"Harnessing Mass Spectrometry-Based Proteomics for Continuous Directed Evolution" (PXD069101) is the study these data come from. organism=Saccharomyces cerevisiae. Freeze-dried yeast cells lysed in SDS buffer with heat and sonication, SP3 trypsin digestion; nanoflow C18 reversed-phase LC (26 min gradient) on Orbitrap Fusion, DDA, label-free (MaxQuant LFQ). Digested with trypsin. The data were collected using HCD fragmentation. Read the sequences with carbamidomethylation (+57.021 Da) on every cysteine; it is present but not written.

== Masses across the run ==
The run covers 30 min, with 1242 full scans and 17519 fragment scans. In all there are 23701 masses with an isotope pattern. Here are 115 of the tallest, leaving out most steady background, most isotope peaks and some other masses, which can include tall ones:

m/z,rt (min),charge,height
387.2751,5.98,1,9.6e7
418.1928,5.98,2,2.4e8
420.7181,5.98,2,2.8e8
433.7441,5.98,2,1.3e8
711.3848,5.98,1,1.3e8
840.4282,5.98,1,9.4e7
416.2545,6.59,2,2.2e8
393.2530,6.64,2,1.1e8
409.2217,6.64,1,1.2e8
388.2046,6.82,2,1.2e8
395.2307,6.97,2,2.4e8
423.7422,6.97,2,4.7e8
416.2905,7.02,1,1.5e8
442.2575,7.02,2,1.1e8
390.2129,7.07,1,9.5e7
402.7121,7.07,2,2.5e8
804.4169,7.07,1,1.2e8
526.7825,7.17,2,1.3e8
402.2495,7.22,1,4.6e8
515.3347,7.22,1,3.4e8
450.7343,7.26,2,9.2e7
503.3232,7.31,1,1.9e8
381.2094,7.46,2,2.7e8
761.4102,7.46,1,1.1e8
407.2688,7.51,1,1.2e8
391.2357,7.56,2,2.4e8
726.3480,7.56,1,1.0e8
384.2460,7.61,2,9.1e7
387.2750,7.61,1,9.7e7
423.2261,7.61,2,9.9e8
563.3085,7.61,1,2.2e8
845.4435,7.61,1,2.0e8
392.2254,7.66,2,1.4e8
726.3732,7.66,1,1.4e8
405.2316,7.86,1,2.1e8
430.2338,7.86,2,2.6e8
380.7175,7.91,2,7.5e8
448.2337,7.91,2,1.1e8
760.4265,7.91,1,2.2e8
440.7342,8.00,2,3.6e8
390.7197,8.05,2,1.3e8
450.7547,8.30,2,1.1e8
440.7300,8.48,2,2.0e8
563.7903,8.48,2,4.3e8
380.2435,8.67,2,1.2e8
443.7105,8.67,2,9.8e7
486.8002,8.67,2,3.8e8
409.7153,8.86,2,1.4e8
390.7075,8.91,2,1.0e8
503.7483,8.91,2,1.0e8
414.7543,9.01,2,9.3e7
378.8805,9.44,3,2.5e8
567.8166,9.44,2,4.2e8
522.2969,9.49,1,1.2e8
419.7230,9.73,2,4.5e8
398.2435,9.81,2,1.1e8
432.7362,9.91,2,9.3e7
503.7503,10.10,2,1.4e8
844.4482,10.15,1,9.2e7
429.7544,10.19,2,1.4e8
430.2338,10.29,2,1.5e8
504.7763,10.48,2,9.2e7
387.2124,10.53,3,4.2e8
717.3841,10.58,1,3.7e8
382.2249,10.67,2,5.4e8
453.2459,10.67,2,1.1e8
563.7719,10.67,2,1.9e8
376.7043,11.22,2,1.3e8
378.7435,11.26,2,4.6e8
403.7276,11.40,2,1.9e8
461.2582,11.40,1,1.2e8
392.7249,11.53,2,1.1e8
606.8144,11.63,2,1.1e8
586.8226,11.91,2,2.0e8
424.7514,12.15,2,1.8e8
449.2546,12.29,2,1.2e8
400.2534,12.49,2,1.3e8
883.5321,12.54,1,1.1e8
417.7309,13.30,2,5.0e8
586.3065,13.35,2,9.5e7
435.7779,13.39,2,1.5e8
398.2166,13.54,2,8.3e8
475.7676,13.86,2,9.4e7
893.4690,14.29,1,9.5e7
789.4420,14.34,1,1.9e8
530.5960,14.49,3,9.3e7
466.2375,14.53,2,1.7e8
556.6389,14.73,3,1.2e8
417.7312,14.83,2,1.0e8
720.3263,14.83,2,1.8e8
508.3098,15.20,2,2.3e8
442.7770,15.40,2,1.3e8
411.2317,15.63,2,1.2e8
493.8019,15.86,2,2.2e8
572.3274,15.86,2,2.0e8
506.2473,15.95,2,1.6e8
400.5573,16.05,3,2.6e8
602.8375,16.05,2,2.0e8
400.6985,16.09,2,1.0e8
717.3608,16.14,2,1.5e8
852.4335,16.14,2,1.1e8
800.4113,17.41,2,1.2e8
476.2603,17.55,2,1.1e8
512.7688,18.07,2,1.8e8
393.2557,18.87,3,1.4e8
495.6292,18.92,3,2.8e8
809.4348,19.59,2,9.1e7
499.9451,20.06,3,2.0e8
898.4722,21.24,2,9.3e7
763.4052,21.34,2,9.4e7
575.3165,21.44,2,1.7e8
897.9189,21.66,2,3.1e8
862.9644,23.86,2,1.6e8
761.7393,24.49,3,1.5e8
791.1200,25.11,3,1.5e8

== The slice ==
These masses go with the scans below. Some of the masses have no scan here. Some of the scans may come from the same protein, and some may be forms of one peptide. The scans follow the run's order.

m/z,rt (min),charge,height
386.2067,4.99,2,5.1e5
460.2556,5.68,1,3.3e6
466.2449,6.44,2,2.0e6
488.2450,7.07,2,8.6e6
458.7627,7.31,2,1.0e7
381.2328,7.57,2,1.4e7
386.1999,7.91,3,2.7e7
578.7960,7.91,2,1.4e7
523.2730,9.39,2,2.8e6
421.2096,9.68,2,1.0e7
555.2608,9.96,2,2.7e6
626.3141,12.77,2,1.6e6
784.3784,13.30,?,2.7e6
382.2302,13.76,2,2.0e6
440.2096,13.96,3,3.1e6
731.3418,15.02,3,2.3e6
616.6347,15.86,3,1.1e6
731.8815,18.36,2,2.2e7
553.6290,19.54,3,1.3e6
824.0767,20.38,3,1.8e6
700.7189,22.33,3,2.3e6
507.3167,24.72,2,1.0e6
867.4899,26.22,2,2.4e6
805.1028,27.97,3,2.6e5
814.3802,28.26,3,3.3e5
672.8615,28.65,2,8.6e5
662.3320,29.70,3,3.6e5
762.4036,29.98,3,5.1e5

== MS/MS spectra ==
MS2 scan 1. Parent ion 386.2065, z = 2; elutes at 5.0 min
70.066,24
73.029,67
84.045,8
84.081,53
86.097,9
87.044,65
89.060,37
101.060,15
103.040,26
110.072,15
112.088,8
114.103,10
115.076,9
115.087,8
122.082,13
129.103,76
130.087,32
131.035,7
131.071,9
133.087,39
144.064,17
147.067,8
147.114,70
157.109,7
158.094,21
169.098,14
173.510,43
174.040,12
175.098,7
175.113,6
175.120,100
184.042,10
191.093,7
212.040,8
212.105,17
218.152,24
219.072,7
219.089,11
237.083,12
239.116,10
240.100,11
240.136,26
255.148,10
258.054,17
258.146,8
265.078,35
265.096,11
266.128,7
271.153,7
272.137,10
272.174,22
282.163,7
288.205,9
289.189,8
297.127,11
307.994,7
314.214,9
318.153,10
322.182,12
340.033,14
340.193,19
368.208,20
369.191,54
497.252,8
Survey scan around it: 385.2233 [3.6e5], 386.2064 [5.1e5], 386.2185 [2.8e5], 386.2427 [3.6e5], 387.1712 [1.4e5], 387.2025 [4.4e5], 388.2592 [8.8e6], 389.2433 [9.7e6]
Candidate peptides: unknown

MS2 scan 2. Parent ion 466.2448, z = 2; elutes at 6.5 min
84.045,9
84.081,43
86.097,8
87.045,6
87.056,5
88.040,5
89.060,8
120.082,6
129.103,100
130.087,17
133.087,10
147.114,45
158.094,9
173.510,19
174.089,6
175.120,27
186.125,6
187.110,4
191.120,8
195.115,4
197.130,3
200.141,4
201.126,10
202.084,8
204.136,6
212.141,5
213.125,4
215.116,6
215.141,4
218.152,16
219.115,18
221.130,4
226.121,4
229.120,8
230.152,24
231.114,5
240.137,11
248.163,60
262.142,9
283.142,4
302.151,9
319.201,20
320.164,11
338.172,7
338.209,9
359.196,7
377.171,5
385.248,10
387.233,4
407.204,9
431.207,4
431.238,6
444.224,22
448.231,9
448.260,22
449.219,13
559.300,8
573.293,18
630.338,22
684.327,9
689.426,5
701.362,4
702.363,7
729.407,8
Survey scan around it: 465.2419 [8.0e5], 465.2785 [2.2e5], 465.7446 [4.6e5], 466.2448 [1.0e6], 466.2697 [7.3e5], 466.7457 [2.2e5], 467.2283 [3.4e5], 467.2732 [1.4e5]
Candidate peptides:
1) TKEPVDDK: almost certain
From: Fatty acid synthase subunit alpha (FAS2, P19097)
Peak labels:
- y1 +K, 147.114
- y2 +D, 262.142
- y3 +D, 377.171
- y5 +PV, 573.293
- b2 +TK, 230.152
- b3 +E, 359.196
- y1-18, 129.103
- y1-17, 130.087
- y6-18, 684.327
- y7-17^2, 407.204
- b2-18, 212.141
- b2-17, 213.125
- Imm-E-18, 84.045
- Imm-K-17, 84.081
- Imm-D, 88.040
Probable co-eluting peptide: NSVAQQQR (2+, m/z 465.75): y1 175.120, b2 202.084, y3 431.238, y4 559.300, y5 630.338, y6 729.407

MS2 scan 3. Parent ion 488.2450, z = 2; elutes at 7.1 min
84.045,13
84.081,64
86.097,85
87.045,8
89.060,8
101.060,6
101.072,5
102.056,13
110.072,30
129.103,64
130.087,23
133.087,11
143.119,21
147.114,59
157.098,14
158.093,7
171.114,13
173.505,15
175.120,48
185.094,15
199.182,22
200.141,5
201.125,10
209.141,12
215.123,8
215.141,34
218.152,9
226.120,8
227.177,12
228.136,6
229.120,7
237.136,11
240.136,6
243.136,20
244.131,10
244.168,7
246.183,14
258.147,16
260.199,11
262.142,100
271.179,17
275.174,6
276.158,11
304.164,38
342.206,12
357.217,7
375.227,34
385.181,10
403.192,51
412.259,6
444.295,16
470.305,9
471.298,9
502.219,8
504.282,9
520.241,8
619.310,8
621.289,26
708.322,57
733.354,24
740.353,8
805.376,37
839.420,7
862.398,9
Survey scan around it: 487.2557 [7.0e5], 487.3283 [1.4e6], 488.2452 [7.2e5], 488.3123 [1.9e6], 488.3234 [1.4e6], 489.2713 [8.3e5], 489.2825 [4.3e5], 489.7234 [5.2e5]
Candidate peptides:
1) VAPSTTDER: almost certain
From: Tryptophan synthase (TRP5, P00931)
Peak labels:
- y1 +R, 175.120
- y2 +E, 304.164
- y4 +TD, 520.241
- y5 +T, 621.289
- y6 +S, 708.322
- y7 +P, 805.376
- y7^2, 403.192
- b2 +VA, 171.114
- y1-17, 158.093
- a2, 143.119
- int. PSTTD, 502.219
- Imm-E-18, 84.045
- Imm-E, 102.056

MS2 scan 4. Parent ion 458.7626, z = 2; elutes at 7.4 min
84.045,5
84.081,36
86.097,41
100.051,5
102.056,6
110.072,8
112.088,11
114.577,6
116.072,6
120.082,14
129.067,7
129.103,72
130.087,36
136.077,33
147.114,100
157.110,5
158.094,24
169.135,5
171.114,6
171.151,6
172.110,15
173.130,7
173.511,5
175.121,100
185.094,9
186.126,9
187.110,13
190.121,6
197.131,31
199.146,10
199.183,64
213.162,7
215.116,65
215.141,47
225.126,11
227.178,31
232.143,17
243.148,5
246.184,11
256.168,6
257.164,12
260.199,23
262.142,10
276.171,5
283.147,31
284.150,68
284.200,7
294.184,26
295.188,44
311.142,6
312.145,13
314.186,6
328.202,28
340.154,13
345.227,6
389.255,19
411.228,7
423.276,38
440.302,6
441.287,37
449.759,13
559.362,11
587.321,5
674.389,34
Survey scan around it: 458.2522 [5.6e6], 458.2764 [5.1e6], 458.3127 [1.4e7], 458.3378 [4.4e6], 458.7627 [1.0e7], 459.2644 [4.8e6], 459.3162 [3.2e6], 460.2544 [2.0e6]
Candidate peptides:
1) EIDVAGGKK: almost certain
From: Small ribosomal subunit protein eS7A (RPS7A, P26786)
Peak labels:
- y1 +K, 147.114
- y4 +GGK, 389.255
- y6 +VA, 559.362
- y7 +D, 674.389
- y1-18, 129.103
- y1-17, 130.087
- b2-18, 225.126
- b3-18, 340.154
- a1, 102.056
- a2, 215.141
- precursor-18^2, 449.759
- Imm-E-18, 84.045
- Imm-K-17, 84.081
- Imm-L/I, 86.097

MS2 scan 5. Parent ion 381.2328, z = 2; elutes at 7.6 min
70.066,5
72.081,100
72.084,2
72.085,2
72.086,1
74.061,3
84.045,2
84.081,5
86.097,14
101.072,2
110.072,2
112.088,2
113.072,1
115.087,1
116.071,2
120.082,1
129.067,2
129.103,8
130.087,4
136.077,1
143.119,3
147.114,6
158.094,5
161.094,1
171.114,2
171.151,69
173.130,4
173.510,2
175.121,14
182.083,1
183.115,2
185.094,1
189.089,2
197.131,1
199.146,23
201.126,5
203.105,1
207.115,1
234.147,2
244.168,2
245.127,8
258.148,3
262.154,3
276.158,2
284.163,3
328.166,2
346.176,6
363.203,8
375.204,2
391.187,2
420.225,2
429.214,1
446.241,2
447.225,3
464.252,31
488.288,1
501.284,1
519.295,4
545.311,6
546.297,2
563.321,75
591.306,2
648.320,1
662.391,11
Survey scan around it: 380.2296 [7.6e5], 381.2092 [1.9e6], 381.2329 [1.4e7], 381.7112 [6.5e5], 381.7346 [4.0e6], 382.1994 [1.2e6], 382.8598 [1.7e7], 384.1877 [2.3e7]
Candidate peptides:
1) VVVTTSR: almost certain
From: Fatty acid synthase subunit alpha (FAS2, P19097)
Peak labels:
- y1 +R, 175.121
- y2 +S, 262.154
- y3 +T, 363.203
- y4 +T, 464.252
- y5 +V, 563.321
- y6 +V, 662.391
- b2 +VV, 199.146
- y1-17, 158.094
- y2-17, 245.127
- y3-17, 346.176
- y4-18, 446.241
- y4-17, 447.225
- y5-18, 545.311
- y5-17, 546.297
- a2, 171.151
- int. TS-28, 161.094
- int. VT-28, 173.130
- int. VT-18, 183.115
- int. TT-18, 185.094
- int. TS, 189.089
- int. VT, 201.126
- int. TT, 203.105
- Imm-V, 72.081
- Imm-T, 74.061
- Imm-R-17, 112.088

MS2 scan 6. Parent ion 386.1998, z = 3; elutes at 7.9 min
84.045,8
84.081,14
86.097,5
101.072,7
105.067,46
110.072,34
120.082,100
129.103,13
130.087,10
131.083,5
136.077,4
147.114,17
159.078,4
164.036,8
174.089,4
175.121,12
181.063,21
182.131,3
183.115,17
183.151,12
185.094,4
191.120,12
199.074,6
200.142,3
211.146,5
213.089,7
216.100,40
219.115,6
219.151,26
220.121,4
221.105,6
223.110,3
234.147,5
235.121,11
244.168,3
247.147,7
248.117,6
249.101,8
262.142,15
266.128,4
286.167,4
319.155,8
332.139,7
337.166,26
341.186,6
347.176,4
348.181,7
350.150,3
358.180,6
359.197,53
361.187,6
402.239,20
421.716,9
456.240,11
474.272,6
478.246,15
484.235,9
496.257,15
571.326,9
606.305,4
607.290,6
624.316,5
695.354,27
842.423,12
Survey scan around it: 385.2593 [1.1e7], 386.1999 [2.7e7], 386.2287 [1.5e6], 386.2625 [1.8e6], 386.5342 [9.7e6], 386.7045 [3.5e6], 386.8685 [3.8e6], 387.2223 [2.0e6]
Candidate peptides:
1) SQVFAQHPDK: almost certain
From: ARS-binding factor 2, mitochondrial (ABF2, Q02486)
Peak labels:
- y1 +K, 147.114
- y2 +D, 262.142
- y3 +P, 359.197
- y4 +H, 496.257
- y5 +Q, 624.316
- y6 +A, 695.354
- y6^2, 348.181
- y7 +F, 842.423
- y7^2, 421.716
- b2 +SQ, 216.100
- y1-18, 129.103
- y1-17, 130.087
- y3-18, 341.186
- y4-18, 478.246
- y5-18, 606.305
- y5-17, 607.290
- b2-17, 199.074
- int. PD-28, 185.094
- int. FA-28, 191.120
- int. PD, 213.089
- int. FA, 219.115
- int. VF-28, 219.151
- int. HP, 235.121
- int. VF, 247.147
- int. QH, 266.128
- int. AQH, 337.166
- int. FAQ, 347.176
- int. HPD, 350.150
- int. FAQH, 484.235
- Imm-Q-17, 84.045
- Imm-K-17, 84.081
- Imm-Q, 101.072
- Imm-H, 110.072
- Imm-F, 120.082

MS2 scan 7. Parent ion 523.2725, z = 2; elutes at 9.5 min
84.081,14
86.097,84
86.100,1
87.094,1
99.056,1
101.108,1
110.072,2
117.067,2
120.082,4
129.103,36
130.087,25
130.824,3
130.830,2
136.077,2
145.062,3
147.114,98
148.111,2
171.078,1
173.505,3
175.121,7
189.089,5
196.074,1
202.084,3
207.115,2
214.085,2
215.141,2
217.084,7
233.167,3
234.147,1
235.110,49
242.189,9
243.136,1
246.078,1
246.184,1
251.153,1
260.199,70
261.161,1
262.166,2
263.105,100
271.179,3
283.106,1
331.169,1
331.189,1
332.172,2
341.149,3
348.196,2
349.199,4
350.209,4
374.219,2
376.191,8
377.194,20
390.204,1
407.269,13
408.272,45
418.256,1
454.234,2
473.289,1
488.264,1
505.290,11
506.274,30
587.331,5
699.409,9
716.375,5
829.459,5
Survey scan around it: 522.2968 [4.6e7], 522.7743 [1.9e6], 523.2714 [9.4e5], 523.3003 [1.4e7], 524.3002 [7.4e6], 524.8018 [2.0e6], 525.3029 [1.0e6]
Candidate peptides:
1) SELENVQAR: almost certain
From: Periodic tryptophan protein 1 (PWP1, P21304)
Peak labels:
- y1 +R, 175.121
- y3 +QA, 374.219
- y4 +V, 473.289
- y5 +N, 587.331
- y6 +E, 716.375
- y7 +L, 829.459
- b2 +SE, 217.084
- a2, 189.089
- Imm-L/I, 86.097

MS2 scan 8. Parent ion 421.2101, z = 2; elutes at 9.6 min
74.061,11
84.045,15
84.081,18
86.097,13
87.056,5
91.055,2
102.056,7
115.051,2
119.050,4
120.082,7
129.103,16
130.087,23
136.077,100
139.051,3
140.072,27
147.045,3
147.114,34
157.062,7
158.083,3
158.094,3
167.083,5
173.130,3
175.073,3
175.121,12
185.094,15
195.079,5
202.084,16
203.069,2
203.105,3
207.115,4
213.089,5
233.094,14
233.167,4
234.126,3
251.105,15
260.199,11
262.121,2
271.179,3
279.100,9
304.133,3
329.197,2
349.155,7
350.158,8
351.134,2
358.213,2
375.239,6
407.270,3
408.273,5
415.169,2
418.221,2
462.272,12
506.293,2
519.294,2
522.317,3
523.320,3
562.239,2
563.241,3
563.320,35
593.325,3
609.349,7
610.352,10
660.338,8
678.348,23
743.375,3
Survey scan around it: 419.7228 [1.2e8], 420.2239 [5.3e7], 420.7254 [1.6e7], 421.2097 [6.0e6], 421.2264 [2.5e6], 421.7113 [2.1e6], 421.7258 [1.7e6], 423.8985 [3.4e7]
Candidate peptides:
1) YDTSSLR: almost certain
From: Acetyl-coenzyme A synthetase 2 (ACS2, P52910)
Peak labels:
- y1 +R, 175.121
- y3 +SL, 375.239
- y4 +S, 462.272
- y5 +T, 563.320
- y6 +D, 678.348
- b2 +YD, 279.100
- y1-17, 158.094
- y2-17, 271.179
- y3-17, 358.213
- y6-18, 660.338
- a2, 251.105
- int. SS-18, 157.062
- int. SS, 175.073
- Imm-T, 74.061
- Imm-L/I, 86.097
- Imm-Y, 136.077

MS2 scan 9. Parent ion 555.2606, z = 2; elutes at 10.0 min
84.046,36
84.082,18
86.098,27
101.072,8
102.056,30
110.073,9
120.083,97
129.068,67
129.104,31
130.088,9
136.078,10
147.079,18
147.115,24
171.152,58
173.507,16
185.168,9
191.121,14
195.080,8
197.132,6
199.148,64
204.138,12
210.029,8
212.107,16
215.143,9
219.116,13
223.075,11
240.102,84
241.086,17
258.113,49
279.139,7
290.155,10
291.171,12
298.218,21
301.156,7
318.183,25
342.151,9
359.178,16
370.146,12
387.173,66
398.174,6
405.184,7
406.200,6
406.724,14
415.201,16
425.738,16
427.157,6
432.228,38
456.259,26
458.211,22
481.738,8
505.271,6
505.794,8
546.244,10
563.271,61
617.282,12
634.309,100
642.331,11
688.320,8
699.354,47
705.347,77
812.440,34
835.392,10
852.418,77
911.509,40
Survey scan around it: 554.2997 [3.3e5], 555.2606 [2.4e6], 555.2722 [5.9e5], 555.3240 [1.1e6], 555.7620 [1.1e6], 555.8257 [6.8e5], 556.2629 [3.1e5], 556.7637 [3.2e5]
Candidate peptides:
1) EQFAAMNNGK: almost certain
From: Tryptophan synthase (TRP5, P00931)
Peak labels:
- y1 +K, 147.115
- y2 +G, 204.138
- y3 +N, 318.183
- y4 +N, 432.228
- y5 +M, 563.271
- y6 +A, 634.309
- y7 +A, 705.347
- y8 +F, 852.418
- b2 +EQ, 258.113
- b3 +F, 405.184
- y1-18, 129.104
- y1-17, 130.088
- y3-17, 301.156
- y4-17, 415.201
- y5-17, 546.244
- y6-17, 617.282
- y7-17, 688.320
- y8-17, 835.392
- b2-18, 240.102
- b2-17, 241.086
- b3-18, 387.173
- b4-18, 458.211
- a1, 102.056
- int. FA-28, 191.121
- int. FA, 219.116
- int. FAA, 290.155
- Imm-E-18, 84.046
- Imm-K-17, 84.082
- Imm-Q, 101.072
- Imm-F, 120.083

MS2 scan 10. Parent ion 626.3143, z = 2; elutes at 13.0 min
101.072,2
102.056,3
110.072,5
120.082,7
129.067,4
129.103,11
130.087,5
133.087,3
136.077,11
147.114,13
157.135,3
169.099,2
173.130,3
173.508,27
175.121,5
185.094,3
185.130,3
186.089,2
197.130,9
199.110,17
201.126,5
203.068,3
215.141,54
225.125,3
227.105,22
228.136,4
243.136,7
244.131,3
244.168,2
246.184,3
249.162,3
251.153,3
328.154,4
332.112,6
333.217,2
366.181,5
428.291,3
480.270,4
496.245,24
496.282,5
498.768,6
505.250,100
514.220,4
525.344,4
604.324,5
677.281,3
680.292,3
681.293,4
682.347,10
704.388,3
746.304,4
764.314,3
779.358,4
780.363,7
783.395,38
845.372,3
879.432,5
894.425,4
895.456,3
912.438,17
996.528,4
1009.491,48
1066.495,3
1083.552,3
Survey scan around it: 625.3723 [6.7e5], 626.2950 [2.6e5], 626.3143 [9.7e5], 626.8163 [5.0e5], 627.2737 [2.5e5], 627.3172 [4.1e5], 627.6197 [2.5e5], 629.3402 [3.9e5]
Candidate peptides:
1) EIPETGEYSVK: almost certain
From: Fatty acid synthase subunit alpha (FAS2, P19097)
Peak labels:
- y1 +K, 147.114
- y2 +V, 246.184
- y3 +S, 333.217
- y4 +Y, 496.282
- y6 +GE, 682.347
- y7 +T, 783.395
- y8 +E, 912.438
- y9 +P, 1009.491
- y9^2, 505.250
- b2 +EI, 243.136
- y1-18, 129.103
- y1-17, 130.087
- y8-18, 894.425
- y9-18^2, 496.245
- b2-18, 225.125
- a1, 102.056
- a2, 215.141
- int. PE-28, 199.110
- int. PE, 227.105
- int. PET, 328.154
- int. PETGE, 514.220
- int. PETGEY, 677.281
- Imm-Y, 136.077

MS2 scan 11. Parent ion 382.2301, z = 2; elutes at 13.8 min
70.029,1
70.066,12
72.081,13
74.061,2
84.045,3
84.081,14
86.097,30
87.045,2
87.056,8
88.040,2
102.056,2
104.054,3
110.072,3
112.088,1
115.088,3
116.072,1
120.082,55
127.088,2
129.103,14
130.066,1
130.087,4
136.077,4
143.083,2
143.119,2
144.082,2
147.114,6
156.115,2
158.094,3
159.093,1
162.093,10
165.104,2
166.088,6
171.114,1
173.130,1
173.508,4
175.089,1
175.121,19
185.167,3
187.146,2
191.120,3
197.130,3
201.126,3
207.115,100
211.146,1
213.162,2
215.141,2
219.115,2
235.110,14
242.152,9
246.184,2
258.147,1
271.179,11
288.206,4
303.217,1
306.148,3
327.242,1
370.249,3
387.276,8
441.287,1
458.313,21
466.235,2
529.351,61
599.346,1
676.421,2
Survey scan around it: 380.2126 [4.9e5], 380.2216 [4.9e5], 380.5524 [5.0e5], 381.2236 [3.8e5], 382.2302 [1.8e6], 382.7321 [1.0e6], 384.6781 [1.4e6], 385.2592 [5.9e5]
Candidate peptides:
1) SFAAVIR: almost certain
From: Squalene synthase ERG9 (ERG9, P29704)
Peak labels:
- y1 +R, 175.121
- y2 +I, 288.206
- y3 +V, 387.276
- y4 +A, 458.313
- y5 +A, 529.351
- y6 +F, 676.421
- b2 +SF, 235.110
- b3 +A, 306.148
- y1-17, 158.094
- y2-17, 271.179
- y3-17, 370.249
- y4-17, 441.287
- a2, 207.115
- int. AA-28, 115.088
- int. AA, 143.083
- int. AV-28, 143.119
- int. AV, 171.114
- int. VI-28, 185.167
- int. FA-28, 191.120
- int. VI, 213.162
- int. FA, 219.115
- int. AAV, 242.152
- Imm-V, 72.081
- Imm-L/I, 86.097
- Imm-R-17, 112.088
- Imm-F, 120.082

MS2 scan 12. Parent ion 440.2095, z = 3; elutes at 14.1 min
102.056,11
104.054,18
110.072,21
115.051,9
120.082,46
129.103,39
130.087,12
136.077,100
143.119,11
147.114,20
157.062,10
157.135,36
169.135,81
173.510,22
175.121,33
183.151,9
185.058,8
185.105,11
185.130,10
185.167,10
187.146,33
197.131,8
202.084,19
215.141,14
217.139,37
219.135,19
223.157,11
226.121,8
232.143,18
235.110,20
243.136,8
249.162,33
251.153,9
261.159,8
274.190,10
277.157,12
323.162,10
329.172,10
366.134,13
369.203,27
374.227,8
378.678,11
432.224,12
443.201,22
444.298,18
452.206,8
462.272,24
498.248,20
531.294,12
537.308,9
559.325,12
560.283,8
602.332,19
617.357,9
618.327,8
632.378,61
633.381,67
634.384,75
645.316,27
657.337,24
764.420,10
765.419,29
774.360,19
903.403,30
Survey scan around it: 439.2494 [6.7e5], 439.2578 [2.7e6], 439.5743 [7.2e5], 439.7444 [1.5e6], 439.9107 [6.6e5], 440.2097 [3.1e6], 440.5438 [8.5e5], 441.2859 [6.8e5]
Candidate peptides:
1) SNTLEEFEHGR: almost certain
From: Fatty acid synthase subunit alpha (FAS2, P19097)
Peak labels:
- y1 +R, 175.121
- y2 +G, 232.143
- y3 +H, 369.203
- y3^2, 185.105
- y4 +E, 498.248
- y5 +F, 645.316
- y5^2, 323.162
- y6 +E, 774.360
- y7 +E, 903.403
- y7^2, 452.206
- b2 +SN, 202.084
- y6-18^2, 378.678
- y7-18^2, 443.201
- b2-17, 185.058
- Imm-E, 102.056
- Imm-H, 110.072
- Imm-F, 120.082

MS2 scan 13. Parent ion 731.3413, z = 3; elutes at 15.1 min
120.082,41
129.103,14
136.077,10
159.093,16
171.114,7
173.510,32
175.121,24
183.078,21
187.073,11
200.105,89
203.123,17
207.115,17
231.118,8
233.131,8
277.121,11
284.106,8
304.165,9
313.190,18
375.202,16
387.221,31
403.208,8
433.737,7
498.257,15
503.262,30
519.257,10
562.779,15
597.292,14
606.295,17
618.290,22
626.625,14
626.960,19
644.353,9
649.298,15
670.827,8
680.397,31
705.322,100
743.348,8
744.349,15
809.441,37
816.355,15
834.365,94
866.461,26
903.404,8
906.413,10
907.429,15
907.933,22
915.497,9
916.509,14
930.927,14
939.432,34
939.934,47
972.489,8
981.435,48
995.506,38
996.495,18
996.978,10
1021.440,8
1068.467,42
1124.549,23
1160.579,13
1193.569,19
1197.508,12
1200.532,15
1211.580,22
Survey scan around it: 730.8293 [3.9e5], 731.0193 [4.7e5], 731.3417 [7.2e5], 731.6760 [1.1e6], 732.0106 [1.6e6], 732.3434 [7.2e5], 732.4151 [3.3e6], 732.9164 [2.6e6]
Candidate peptides:
1) MVRPPVEGEESFESDQAER: almost certain
From: Alanine aminotransferase, mitochondrial (ALT1, P52893)
Peak labels:
- y1 +R, 175.121
- y2 +E, 304.165
- y3 +A, 375.202
- y4 +Q, 503.262
- y5 +D, 618.290
- y6 +S, 705.322
- y7 +E, 834.365
- y8 +F, 981.435
- y9 +S, 1068.467
- y10 +E, 1197.508
- y16^2, 903.404
- b2 +MV, 231.118
- b3 +R, 387.221
- b6 +PPV, 680.397
- b7 +E, 809.441
- b8 +G, 866.461
- b8^2, 433.737
- b9 +E, 995.506
- b9^2, 498.257
- b10 +E, 1124.549
- b10^2, 562.779
- b11 +S, 1211.580
- b11^2, 606.295
- b13^2 +FE, 744.349
- y7-18, 816.355
- b11-18, 1193.569
- b11-18^2, 597.292
- b12-18^2, 670.827
- a2, 203.123
- int. EG, 187.073
- int. QA, 200.105
- int. FE, 277.121
- Imm-F, 120.082

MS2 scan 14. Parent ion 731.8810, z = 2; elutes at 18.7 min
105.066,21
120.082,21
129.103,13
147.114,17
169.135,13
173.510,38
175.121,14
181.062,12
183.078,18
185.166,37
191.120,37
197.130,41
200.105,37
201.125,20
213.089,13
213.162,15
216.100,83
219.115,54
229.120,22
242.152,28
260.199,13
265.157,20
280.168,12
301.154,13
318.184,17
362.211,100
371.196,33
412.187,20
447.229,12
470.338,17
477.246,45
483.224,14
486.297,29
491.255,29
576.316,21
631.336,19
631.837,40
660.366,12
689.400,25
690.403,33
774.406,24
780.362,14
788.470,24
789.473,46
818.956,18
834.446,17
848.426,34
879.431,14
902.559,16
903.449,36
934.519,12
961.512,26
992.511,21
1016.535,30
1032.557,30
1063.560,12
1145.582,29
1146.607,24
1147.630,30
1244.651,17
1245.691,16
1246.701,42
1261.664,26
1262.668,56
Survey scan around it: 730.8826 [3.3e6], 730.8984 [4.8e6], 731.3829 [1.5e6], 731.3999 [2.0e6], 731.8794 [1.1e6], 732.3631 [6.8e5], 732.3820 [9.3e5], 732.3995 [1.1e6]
Candidate peptides:
1) AFVELENSSPELK: almost certain
From: Small ribosomal subunit protein eS7A (RPS7A, P26786)
Peak labels:
- y1 +K, 147.114
- y2 +L, 260.199
- y4 +PE, 486.297
- y6 +SS, 660.366
- y7 +N, 774.406
- y8 +E, 903.449
- y9 +L, 1016.535
- y10 +E, 1145.582
- y11 +V, 1244.651
- b2 +AF, 219.115
- b3 +V, 318.184
- b4 +E, 447.229
- y1-18, 129.103
- a2, 191.120
- Imm-F, 120.082

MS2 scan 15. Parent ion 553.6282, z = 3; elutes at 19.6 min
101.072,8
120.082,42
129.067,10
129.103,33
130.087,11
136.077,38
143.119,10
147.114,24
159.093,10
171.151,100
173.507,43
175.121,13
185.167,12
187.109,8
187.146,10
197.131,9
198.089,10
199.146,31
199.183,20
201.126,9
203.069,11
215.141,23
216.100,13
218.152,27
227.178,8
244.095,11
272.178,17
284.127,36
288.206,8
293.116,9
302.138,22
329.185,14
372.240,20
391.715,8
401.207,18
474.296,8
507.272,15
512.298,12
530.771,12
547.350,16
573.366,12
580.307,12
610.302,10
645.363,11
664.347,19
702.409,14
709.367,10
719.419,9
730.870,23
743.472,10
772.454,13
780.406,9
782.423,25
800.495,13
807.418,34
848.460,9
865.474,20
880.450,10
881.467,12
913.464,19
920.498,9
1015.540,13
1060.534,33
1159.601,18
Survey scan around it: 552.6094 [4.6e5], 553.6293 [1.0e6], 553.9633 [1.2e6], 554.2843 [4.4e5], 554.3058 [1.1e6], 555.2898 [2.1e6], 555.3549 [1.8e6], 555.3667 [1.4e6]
Candidate peptides:
1) VVDSVVFMHNAIEAK: almost certain
From: Adenylosuccinate synthetase (ADE12, P80210)
Peak labels:
- y1 +K, 147.114
- y2 +A, 218.152
- y6, 645.363
- y7 +H, 782.423
- y7^2, 391.715
- y8 +M, 913.464
- y9 +F, 1060.534
- y9^2, 530.771
- y10 +V, 1159.601
- y10^2, 580.307
- y13^2 +DSV, 730.870
- y14^2 +V, 780.406
- b2 +VV, 199.146
- b4 +DS, 401.207
- y1-18, 129.103
- y1-17, 130.087
- y2-17, 201.126
- y3-18, 329.185
- y12-18^2, 664.347
- a2, 171.151
- int. SV, 187.109
- int. DS, 203.069
- int. VDS-18, 284.127
- int. VDS, 302.138
- Imm-F, 120.082

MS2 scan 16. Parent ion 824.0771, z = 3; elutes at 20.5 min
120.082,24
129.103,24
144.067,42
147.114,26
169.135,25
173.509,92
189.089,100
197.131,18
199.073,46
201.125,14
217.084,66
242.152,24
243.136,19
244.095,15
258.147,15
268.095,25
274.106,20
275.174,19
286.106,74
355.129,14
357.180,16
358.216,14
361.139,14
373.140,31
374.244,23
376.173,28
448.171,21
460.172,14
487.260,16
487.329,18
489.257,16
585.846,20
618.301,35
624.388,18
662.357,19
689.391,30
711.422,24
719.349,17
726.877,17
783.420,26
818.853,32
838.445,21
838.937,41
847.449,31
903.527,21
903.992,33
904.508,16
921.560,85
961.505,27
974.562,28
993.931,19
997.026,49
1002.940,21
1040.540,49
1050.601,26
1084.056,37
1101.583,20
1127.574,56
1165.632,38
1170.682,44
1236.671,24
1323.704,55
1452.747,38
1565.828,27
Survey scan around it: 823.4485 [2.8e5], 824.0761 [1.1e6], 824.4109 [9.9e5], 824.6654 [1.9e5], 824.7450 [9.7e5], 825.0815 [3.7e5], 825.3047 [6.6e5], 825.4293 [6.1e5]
Candidate peptides:
1) DTSSSADIQLESADEPISHIVQK: almost certain
From: Sulfate adenylyltransferase (MET3, P08536)
Peak labels:
- y1 +K, 147.114
- y2 +Q, 275.174
- y3 +V, 374.244
- y4 +I, 487.329
- y5 +H, 624.388
- y6 +S, 711.422
- y8 +PI, 921.560
- y9 +E, 1050.601
- y10 +D, 1165.632
- y11 +A, 1236.671
- y12 +S, 1323.704
- y12^2, 662.357
- y13 +E, 1452.747
- y13^2, 726.877
- y14 +L, 1565.828
- y14^2, 783.420
- y15^2 +Q, 847.449
- y16^2 +I, 903.992
- y17^2 +D, 961.505
- y18^2 +A, 997.026
- y19^2 +S, 1040.540
- y20^2 +S, 1084.056
- y21^2 +S, 1127.574
- b2 +DT, 217.084
- y1-18, 129.103
- y2-17, 258.147
- y15-18^2, 838.445
- y15-17^2, 838.937
- b2-18, 199.073
- b3-18, 286.106
- b4-18, 373.140
- b5-18, 460.172
- a2, 189.089
- int. IS, 201.125
- int. IQ, 242.152
- int. LE, 243.136
- int. SAD, 274.106
- int. DIQ, 357.180
- int. SSAD, 361.139

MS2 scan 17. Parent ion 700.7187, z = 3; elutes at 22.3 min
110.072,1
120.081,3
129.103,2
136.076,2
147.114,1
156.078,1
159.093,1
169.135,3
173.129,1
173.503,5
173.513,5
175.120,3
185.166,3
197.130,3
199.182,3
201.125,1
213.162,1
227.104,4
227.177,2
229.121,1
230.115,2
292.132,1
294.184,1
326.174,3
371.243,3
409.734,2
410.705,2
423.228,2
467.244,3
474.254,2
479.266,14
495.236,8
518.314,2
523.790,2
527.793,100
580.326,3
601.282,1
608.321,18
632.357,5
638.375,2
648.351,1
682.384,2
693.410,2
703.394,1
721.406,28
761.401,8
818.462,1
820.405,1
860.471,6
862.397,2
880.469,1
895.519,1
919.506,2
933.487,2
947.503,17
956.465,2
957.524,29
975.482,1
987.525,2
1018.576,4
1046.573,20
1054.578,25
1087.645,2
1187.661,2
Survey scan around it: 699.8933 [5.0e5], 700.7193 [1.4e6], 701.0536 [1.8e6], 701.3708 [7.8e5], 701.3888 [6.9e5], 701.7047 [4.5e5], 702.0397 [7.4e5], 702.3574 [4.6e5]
Candidate peptides:
1) TQQHILPEVPPVENFPVR: almost certain
From: Transcription initiation factor TFIID subunit 14 (TAF14, P35189)
Peak labels:
- y1 +R, 175.120
- y3 +PV, 371.243
- y4 +F, 518.314
- y5 +N, 632.357
- y6 +E, 761.401
- y7 +V, 860.471
- y8 +P, 957.524
- y8^2, 479.266
- y9 +P, 1054.578
- y9^2, 527.793
- b2 +TQ, 230.115
- b4 +QH, 495.236
- b5 +I, 608.321
- b6 +L, 721.406
- b7 +P, 818.462
- b7^2, 409.734
- b8 +E, 947.503
- b8^2, 474.254
- b9 +V, 1046.573
- b9^2, 523.790
- b6-18, 703.394
- a4, 467.244
- a5, 580.326
- a6, 693.410
- a8, 919.506
- a9, 1018.576
- int. VP-28, 169.135
- int. VP, 197.130
- int. IL-28, 199.182
- int. EV-28, 201.125
- int. PE, 227.104
- int. IL, 227.177
- int. EV, 229.121
- int. VPP, 294.184
- int. PEV, 326.174
- int. PEVP, 423.228
- Imm-H, 110.072
- Imm-F, 120.081

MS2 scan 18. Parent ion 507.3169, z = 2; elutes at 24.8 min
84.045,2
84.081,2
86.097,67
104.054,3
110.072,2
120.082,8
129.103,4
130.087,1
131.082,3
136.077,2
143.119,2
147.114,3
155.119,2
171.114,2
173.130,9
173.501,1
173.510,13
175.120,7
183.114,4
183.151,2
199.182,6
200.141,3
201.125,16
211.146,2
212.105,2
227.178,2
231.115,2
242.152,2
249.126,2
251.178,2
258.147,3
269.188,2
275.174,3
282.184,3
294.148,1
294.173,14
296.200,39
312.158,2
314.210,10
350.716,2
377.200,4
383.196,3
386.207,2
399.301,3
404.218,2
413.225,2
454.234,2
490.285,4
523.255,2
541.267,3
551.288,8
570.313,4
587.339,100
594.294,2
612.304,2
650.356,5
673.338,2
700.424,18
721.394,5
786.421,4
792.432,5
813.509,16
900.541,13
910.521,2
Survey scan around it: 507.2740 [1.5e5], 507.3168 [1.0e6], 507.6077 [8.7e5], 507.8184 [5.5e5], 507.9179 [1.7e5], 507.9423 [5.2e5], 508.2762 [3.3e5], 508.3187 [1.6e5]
Candidate peptides:
1) LSLLPLAMR: almost certain
From: Sulfate adenylyltransferase (MET3, P08536)
Peak labels:
- y1 +R, 175.120
- y3 +AM, 377.200
- y4 +L, 490.285
- y5 +P, 587.339
- y5^2, 294.173
- y6 +L, 700.424
- y6^2, 350.716
- y7 +L, 813.509
- y8 +S, 900.541
- b2 +LS, 201.125
- b3 +L, 314.210
- y5-17, 570.313
- b2-18, 183.114
- b3-18, 296.200
- a2, 173.130
- int. LP-28, 183.151
- int. LL-28, 199.182
- int. LP, 211.146
- int. LL, 227.178
- int. PLA, 282.184
- int. PLAM, 413.225
- Imm-L/I, 86.097
- Imm-M, 104.054

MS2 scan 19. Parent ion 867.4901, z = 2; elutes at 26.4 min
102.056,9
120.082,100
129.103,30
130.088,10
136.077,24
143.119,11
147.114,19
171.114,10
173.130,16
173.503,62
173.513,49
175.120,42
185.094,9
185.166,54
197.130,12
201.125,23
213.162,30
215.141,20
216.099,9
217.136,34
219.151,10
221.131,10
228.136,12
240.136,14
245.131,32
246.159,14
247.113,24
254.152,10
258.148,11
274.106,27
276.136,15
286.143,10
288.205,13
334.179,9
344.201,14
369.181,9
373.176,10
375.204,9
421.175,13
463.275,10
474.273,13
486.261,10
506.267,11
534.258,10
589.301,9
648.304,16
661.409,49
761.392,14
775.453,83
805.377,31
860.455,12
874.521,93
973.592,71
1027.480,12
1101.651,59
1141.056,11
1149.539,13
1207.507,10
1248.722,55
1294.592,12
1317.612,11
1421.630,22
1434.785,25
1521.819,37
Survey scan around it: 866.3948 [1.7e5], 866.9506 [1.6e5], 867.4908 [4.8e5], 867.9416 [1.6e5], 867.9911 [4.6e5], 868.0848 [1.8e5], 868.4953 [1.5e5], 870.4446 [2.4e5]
Candidate peptides:
1) VLSGEFQVVNPYLLR: almost certain
From: Ribonucleoside-diphosphate reductase large chain 1 (RNR1, P21524) (or a close relative)
Peak labels:
- y1 +R, 175.120
- y2 +L, 288.205
- y5 +PYL, 661.409
- y6 +N, 775.453
- y7 +V, 874.521
- y8 +V, 973.592
- y9 +Q, 1101.651
- y10 +F, 1248.722
- y12 +GE, 1434.785
- y13 +S, 1521.819
- b2 +VL, 213.162
- b5 +SGE, 486.261
- b7 +FQ, 761.392
- b8 +V, 860.455
- a2, 185.166
- int. LS-28, 173.130
- int. LS, 201.125
- int. QV, 228.136
- int. LSG-18, 240.136
- int. LSG, 258.148
- int. SGE, 274.106
- int. FQ, 276.136
- int. FQV, 375.204
- int. SGEF, 421.175
- int. FQVV, 474.273
- Imm-E, 102.056
- Imm-F, 120.082
- Imm-Y, 136.077

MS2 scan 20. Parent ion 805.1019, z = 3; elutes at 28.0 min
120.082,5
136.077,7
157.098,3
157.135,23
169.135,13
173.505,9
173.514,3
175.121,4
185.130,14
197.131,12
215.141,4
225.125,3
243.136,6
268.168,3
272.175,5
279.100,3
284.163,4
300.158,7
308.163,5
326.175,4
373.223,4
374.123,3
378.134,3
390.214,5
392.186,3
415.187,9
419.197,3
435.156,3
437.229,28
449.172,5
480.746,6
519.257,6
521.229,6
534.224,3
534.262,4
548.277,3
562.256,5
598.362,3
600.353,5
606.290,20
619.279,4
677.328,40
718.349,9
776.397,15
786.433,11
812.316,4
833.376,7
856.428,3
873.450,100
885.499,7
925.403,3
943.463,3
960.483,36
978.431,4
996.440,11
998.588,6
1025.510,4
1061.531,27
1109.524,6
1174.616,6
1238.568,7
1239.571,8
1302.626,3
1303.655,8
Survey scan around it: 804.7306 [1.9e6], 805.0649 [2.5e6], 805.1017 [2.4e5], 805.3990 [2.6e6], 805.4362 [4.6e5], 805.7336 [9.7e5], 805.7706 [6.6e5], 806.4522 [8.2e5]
Candidate peptides:
1) KNELLSEAQSSDILVWNLTPR: highly likely
From: Sulfate adenylyltransferase (MET3, P08536)
Peak labels:
- y1 +R, 175.121
- y2 +P, 272.175
- y3 +T, 373.223
- y5 +NL, 600.353
- y6 +W, 786.433
- y7 +V, 885.499
- y8 +L, 998.588
- b5, 598.362
- b12, 1302.626

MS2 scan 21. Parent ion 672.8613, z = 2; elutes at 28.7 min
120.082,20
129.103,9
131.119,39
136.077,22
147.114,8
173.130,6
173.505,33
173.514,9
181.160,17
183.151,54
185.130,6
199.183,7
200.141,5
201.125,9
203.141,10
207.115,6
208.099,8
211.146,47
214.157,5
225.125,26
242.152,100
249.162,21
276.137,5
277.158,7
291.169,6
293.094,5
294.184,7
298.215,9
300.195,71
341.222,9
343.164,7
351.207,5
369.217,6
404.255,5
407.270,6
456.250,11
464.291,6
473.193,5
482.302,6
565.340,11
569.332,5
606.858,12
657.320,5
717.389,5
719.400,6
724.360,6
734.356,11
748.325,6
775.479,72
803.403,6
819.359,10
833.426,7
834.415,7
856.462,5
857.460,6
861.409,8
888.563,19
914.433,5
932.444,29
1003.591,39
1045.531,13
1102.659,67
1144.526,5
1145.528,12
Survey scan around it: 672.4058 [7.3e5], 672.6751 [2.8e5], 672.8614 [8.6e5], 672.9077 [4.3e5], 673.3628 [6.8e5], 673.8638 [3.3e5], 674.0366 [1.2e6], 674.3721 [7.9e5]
Candidate peptides:
1) IALFQDDEIPIA: almost certain
From: Sulfate adenylyltransferase (MET3, P08536)
Peak labels:
- y2 +IA, 203.141
- y3 +P, 300.195
- b2 +IA, 185.130
- b3 +L, 298.215
- b7, 803.403
- b8 +E, 932.444
- b9 +I, 1045.531
- b8-18, 914.433
- Imm-F, 120.082

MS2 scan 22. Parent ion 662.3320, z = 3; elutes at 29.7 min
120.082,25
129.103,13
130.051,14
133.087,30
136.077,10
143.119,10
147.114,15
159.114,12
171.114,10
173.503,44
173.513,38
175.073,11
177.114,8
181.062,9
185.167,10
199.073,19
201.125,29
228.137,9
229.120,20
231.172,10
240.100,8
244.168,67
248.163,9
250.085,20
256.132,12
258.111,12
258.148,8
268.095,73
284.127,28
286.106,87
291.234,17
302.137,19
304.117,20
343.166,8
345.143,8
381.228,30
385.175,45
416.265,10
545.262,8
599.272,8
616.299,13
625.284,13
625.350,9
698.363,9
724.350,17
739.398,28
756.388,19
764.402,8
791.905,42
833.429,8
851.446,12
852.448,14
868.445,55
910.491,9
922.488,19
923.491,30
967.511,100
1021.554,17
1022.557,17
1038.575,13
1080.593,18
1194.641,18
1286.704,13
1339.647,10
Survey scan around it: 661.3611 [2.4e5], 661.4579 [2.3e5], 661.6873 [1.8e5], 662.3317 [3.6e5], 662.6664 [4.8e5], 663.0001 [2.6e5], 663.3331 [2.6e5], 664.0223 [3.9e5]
Candidate peptides:
1) [Acetyl]-SSSVASTENIVENMLHPK: almost certain
From: D-arabinose dehydrogenase [NAD(P)+] heavy chain (ARA1, P38115)
Peak labels:
- y1 +K, 147.114
- y2 +P, 244.168
- y3 +H, 381.228
- y5 +ML, 625.350
- y6 +N, 739.398
- y7 +E, 868.445
- y8 +V, 967.511
- y9 +I, 1080.593
- y10 +N, 1194.641
- y13^2 +STE, 756.388
- y14^2 +A, 791.905
- b1 +[Acetyl]-S, 130.051
- b3 +SS, 304.117
- y1-18, 129.103
- b2-18, 199.073
- b3-18, 286.106
- b4-18, 385.175
- int. VA-28, 143.119
- int. VA, 171.114
- int. SS, 175.073
- int. VE-28, 201.125
- int. NI, 228.137
- int. VE, 229.120
- int. SVA, 258.148
- int. VEN, 343.166
- int. TEN, 345.143

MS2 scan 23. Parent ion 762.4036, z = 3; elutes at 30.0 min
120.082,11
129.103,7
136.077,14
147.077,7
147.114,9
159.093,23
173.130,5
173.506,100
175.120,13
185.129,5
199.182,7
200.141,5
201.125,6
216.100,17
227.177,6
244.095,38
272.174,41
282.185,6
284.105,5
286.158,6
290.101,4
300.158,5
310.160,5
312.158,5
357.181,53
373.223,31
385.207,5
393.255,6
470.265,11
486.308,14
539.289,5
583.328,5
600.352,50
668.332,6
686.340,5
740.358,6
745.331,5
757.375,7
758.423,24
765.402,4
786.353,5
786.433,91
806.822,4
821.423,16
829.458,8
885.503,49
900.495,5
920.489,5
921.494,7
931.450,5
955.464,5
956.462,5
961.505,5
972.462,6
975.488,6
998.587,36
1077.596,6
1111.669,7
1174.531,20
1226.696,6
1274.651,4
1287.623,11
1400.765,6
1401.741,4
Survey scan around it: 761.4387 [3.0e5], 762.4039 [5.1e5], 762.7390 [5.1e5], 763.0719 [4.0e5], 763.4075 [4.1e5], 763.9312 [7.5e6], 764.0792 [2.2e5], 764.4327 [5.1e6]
Relative to scan 20, this peptide measures about 128.09 Da lighter. The peaks in common include scan 20's y1, y2, y3, y5, y6, y7 and y8. Moved by the same mass: that scan's b5 to 470.265 (b4 here), b12 to 1174.531 (b11 here).
Candidate peptides:
1) NELLSEAQSSDILVWNLTPR: almost certain
From: Sulfate adenylyltransferase (MET3, P08536)
Peak labels:
- y1 +R, 175.120
- y2 +P, 272.174
- y3 +T, 373.223
- y4 +L, 486.308
- y5 +N, 600.352
- y6 +W, 786.433
- y7 +V, 885.503
- y8 +L, 998.587
- y9 +I, 1111.669
- y10 +D, 1226.696
- y12 +SS, 1400.765
- b2 +NE, 244.095
- b3 +L, 357.181
- b4 +L, 470.265
- b6 +SE, 686.340
- b7 +A, 757.375
- b11, 1174.531
- b12 +I, 1287.623
- y5-17, 583.328
- y6-17^2, 385.207
- b5-18, 539.289
- b6-18, 668.332
- b7-17, 740.358
- a2, 216.100
- int. LS-28, 173.130
- int. LL-28, 199.182
- int. LS, 201.125
- int. LL, 227.177
- int. VW, 286.158
- int. SSD, 290.101
- Imm-W, 159.093

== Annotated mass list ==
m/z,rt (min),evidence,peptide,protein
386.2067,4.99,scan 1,unassigned,-
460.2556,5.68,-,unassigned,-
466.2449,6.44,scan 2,TKEPVDDK,FAS2
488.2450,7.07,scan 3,VAPSTTDER,TRP5
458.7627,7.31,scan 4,EIDVAGGKK,RPS7A
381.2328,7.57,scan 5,VVVTTSR,FAS2
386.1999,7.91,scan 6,SQVFAQHPDK,ABF2
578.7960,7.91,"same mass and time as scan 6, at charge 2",SQVFAQHPDK,ABF2
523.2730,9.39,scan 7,SELENVQAR,PWP1
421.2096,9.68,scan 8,YDTSSLR,ACS2
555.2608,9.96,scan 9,EQFAAMNNGK,TRP5
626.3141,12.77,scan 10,EIPETGEYSVK,FAS2
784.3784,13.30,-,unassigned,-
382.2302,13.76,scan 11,SFAAVIR,ERG9
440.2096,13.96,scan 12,SNTLEEFEHGR,FAS2
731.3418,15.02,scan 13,MVRPPVEGEESFESDQAER,ALT1
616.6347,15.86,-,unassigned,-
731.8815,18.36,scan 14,AFVELENSSPELK,RPS7A
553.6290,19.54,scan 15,VVDSVVFMHNAIEAK,ADE12
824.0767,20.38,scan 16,DTSSSADIQLESADEPISHIVQK,MET3
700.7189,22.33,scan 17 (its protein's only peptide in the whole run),TQQHILPEVPPVENFPVR,TAF14 (rests on one peptide)
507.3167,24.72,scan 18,LSLLPLAMR,MET3
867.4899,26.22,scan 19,VLSGEFQVVNPYLLR,RNR1 (or a close relative)
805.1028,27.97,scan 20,KNELLSEAQSSDILVWNLTPR,MET3
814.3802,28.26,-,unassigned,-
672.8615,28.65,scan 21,IALFQDDEIPIA,MET3
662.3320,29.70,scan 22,[Acetyl]-SSSVASTENIVENMLHPK,ARA1
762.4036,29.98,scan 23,NELLSEAQSSDILVWNLTPR,MET3

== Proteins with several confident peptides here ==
- Scans 2, 5, 10 and 12: 4 peptides of Fatty acid synthase subunit alpha (FAS2, P19097). These scans cover residues 703-709, 1080-1087, 1156-1166 and 1350-1360 of its 1887 residues.
- Scans 3 and 9: 2 peptides of Tryptophan synthase (TRP5, P00931). These scans cover residues 155-163 and 511-520 of its 707 residues.
- Scans 4 and 14: 2 peptides of Small ribosomal subunit protein eS7A (RPS7A, P26786). These scans cover residues 23-35 and 48-56 of its 190 residues.
- Scans 16, 18, 20, 21 and 23: 5 peptides of Sulfate adenylyltransferase (MET3, P08536). These scans cover residues 20-40, 102-113, 256-264 and 476-498 of its 511 residues.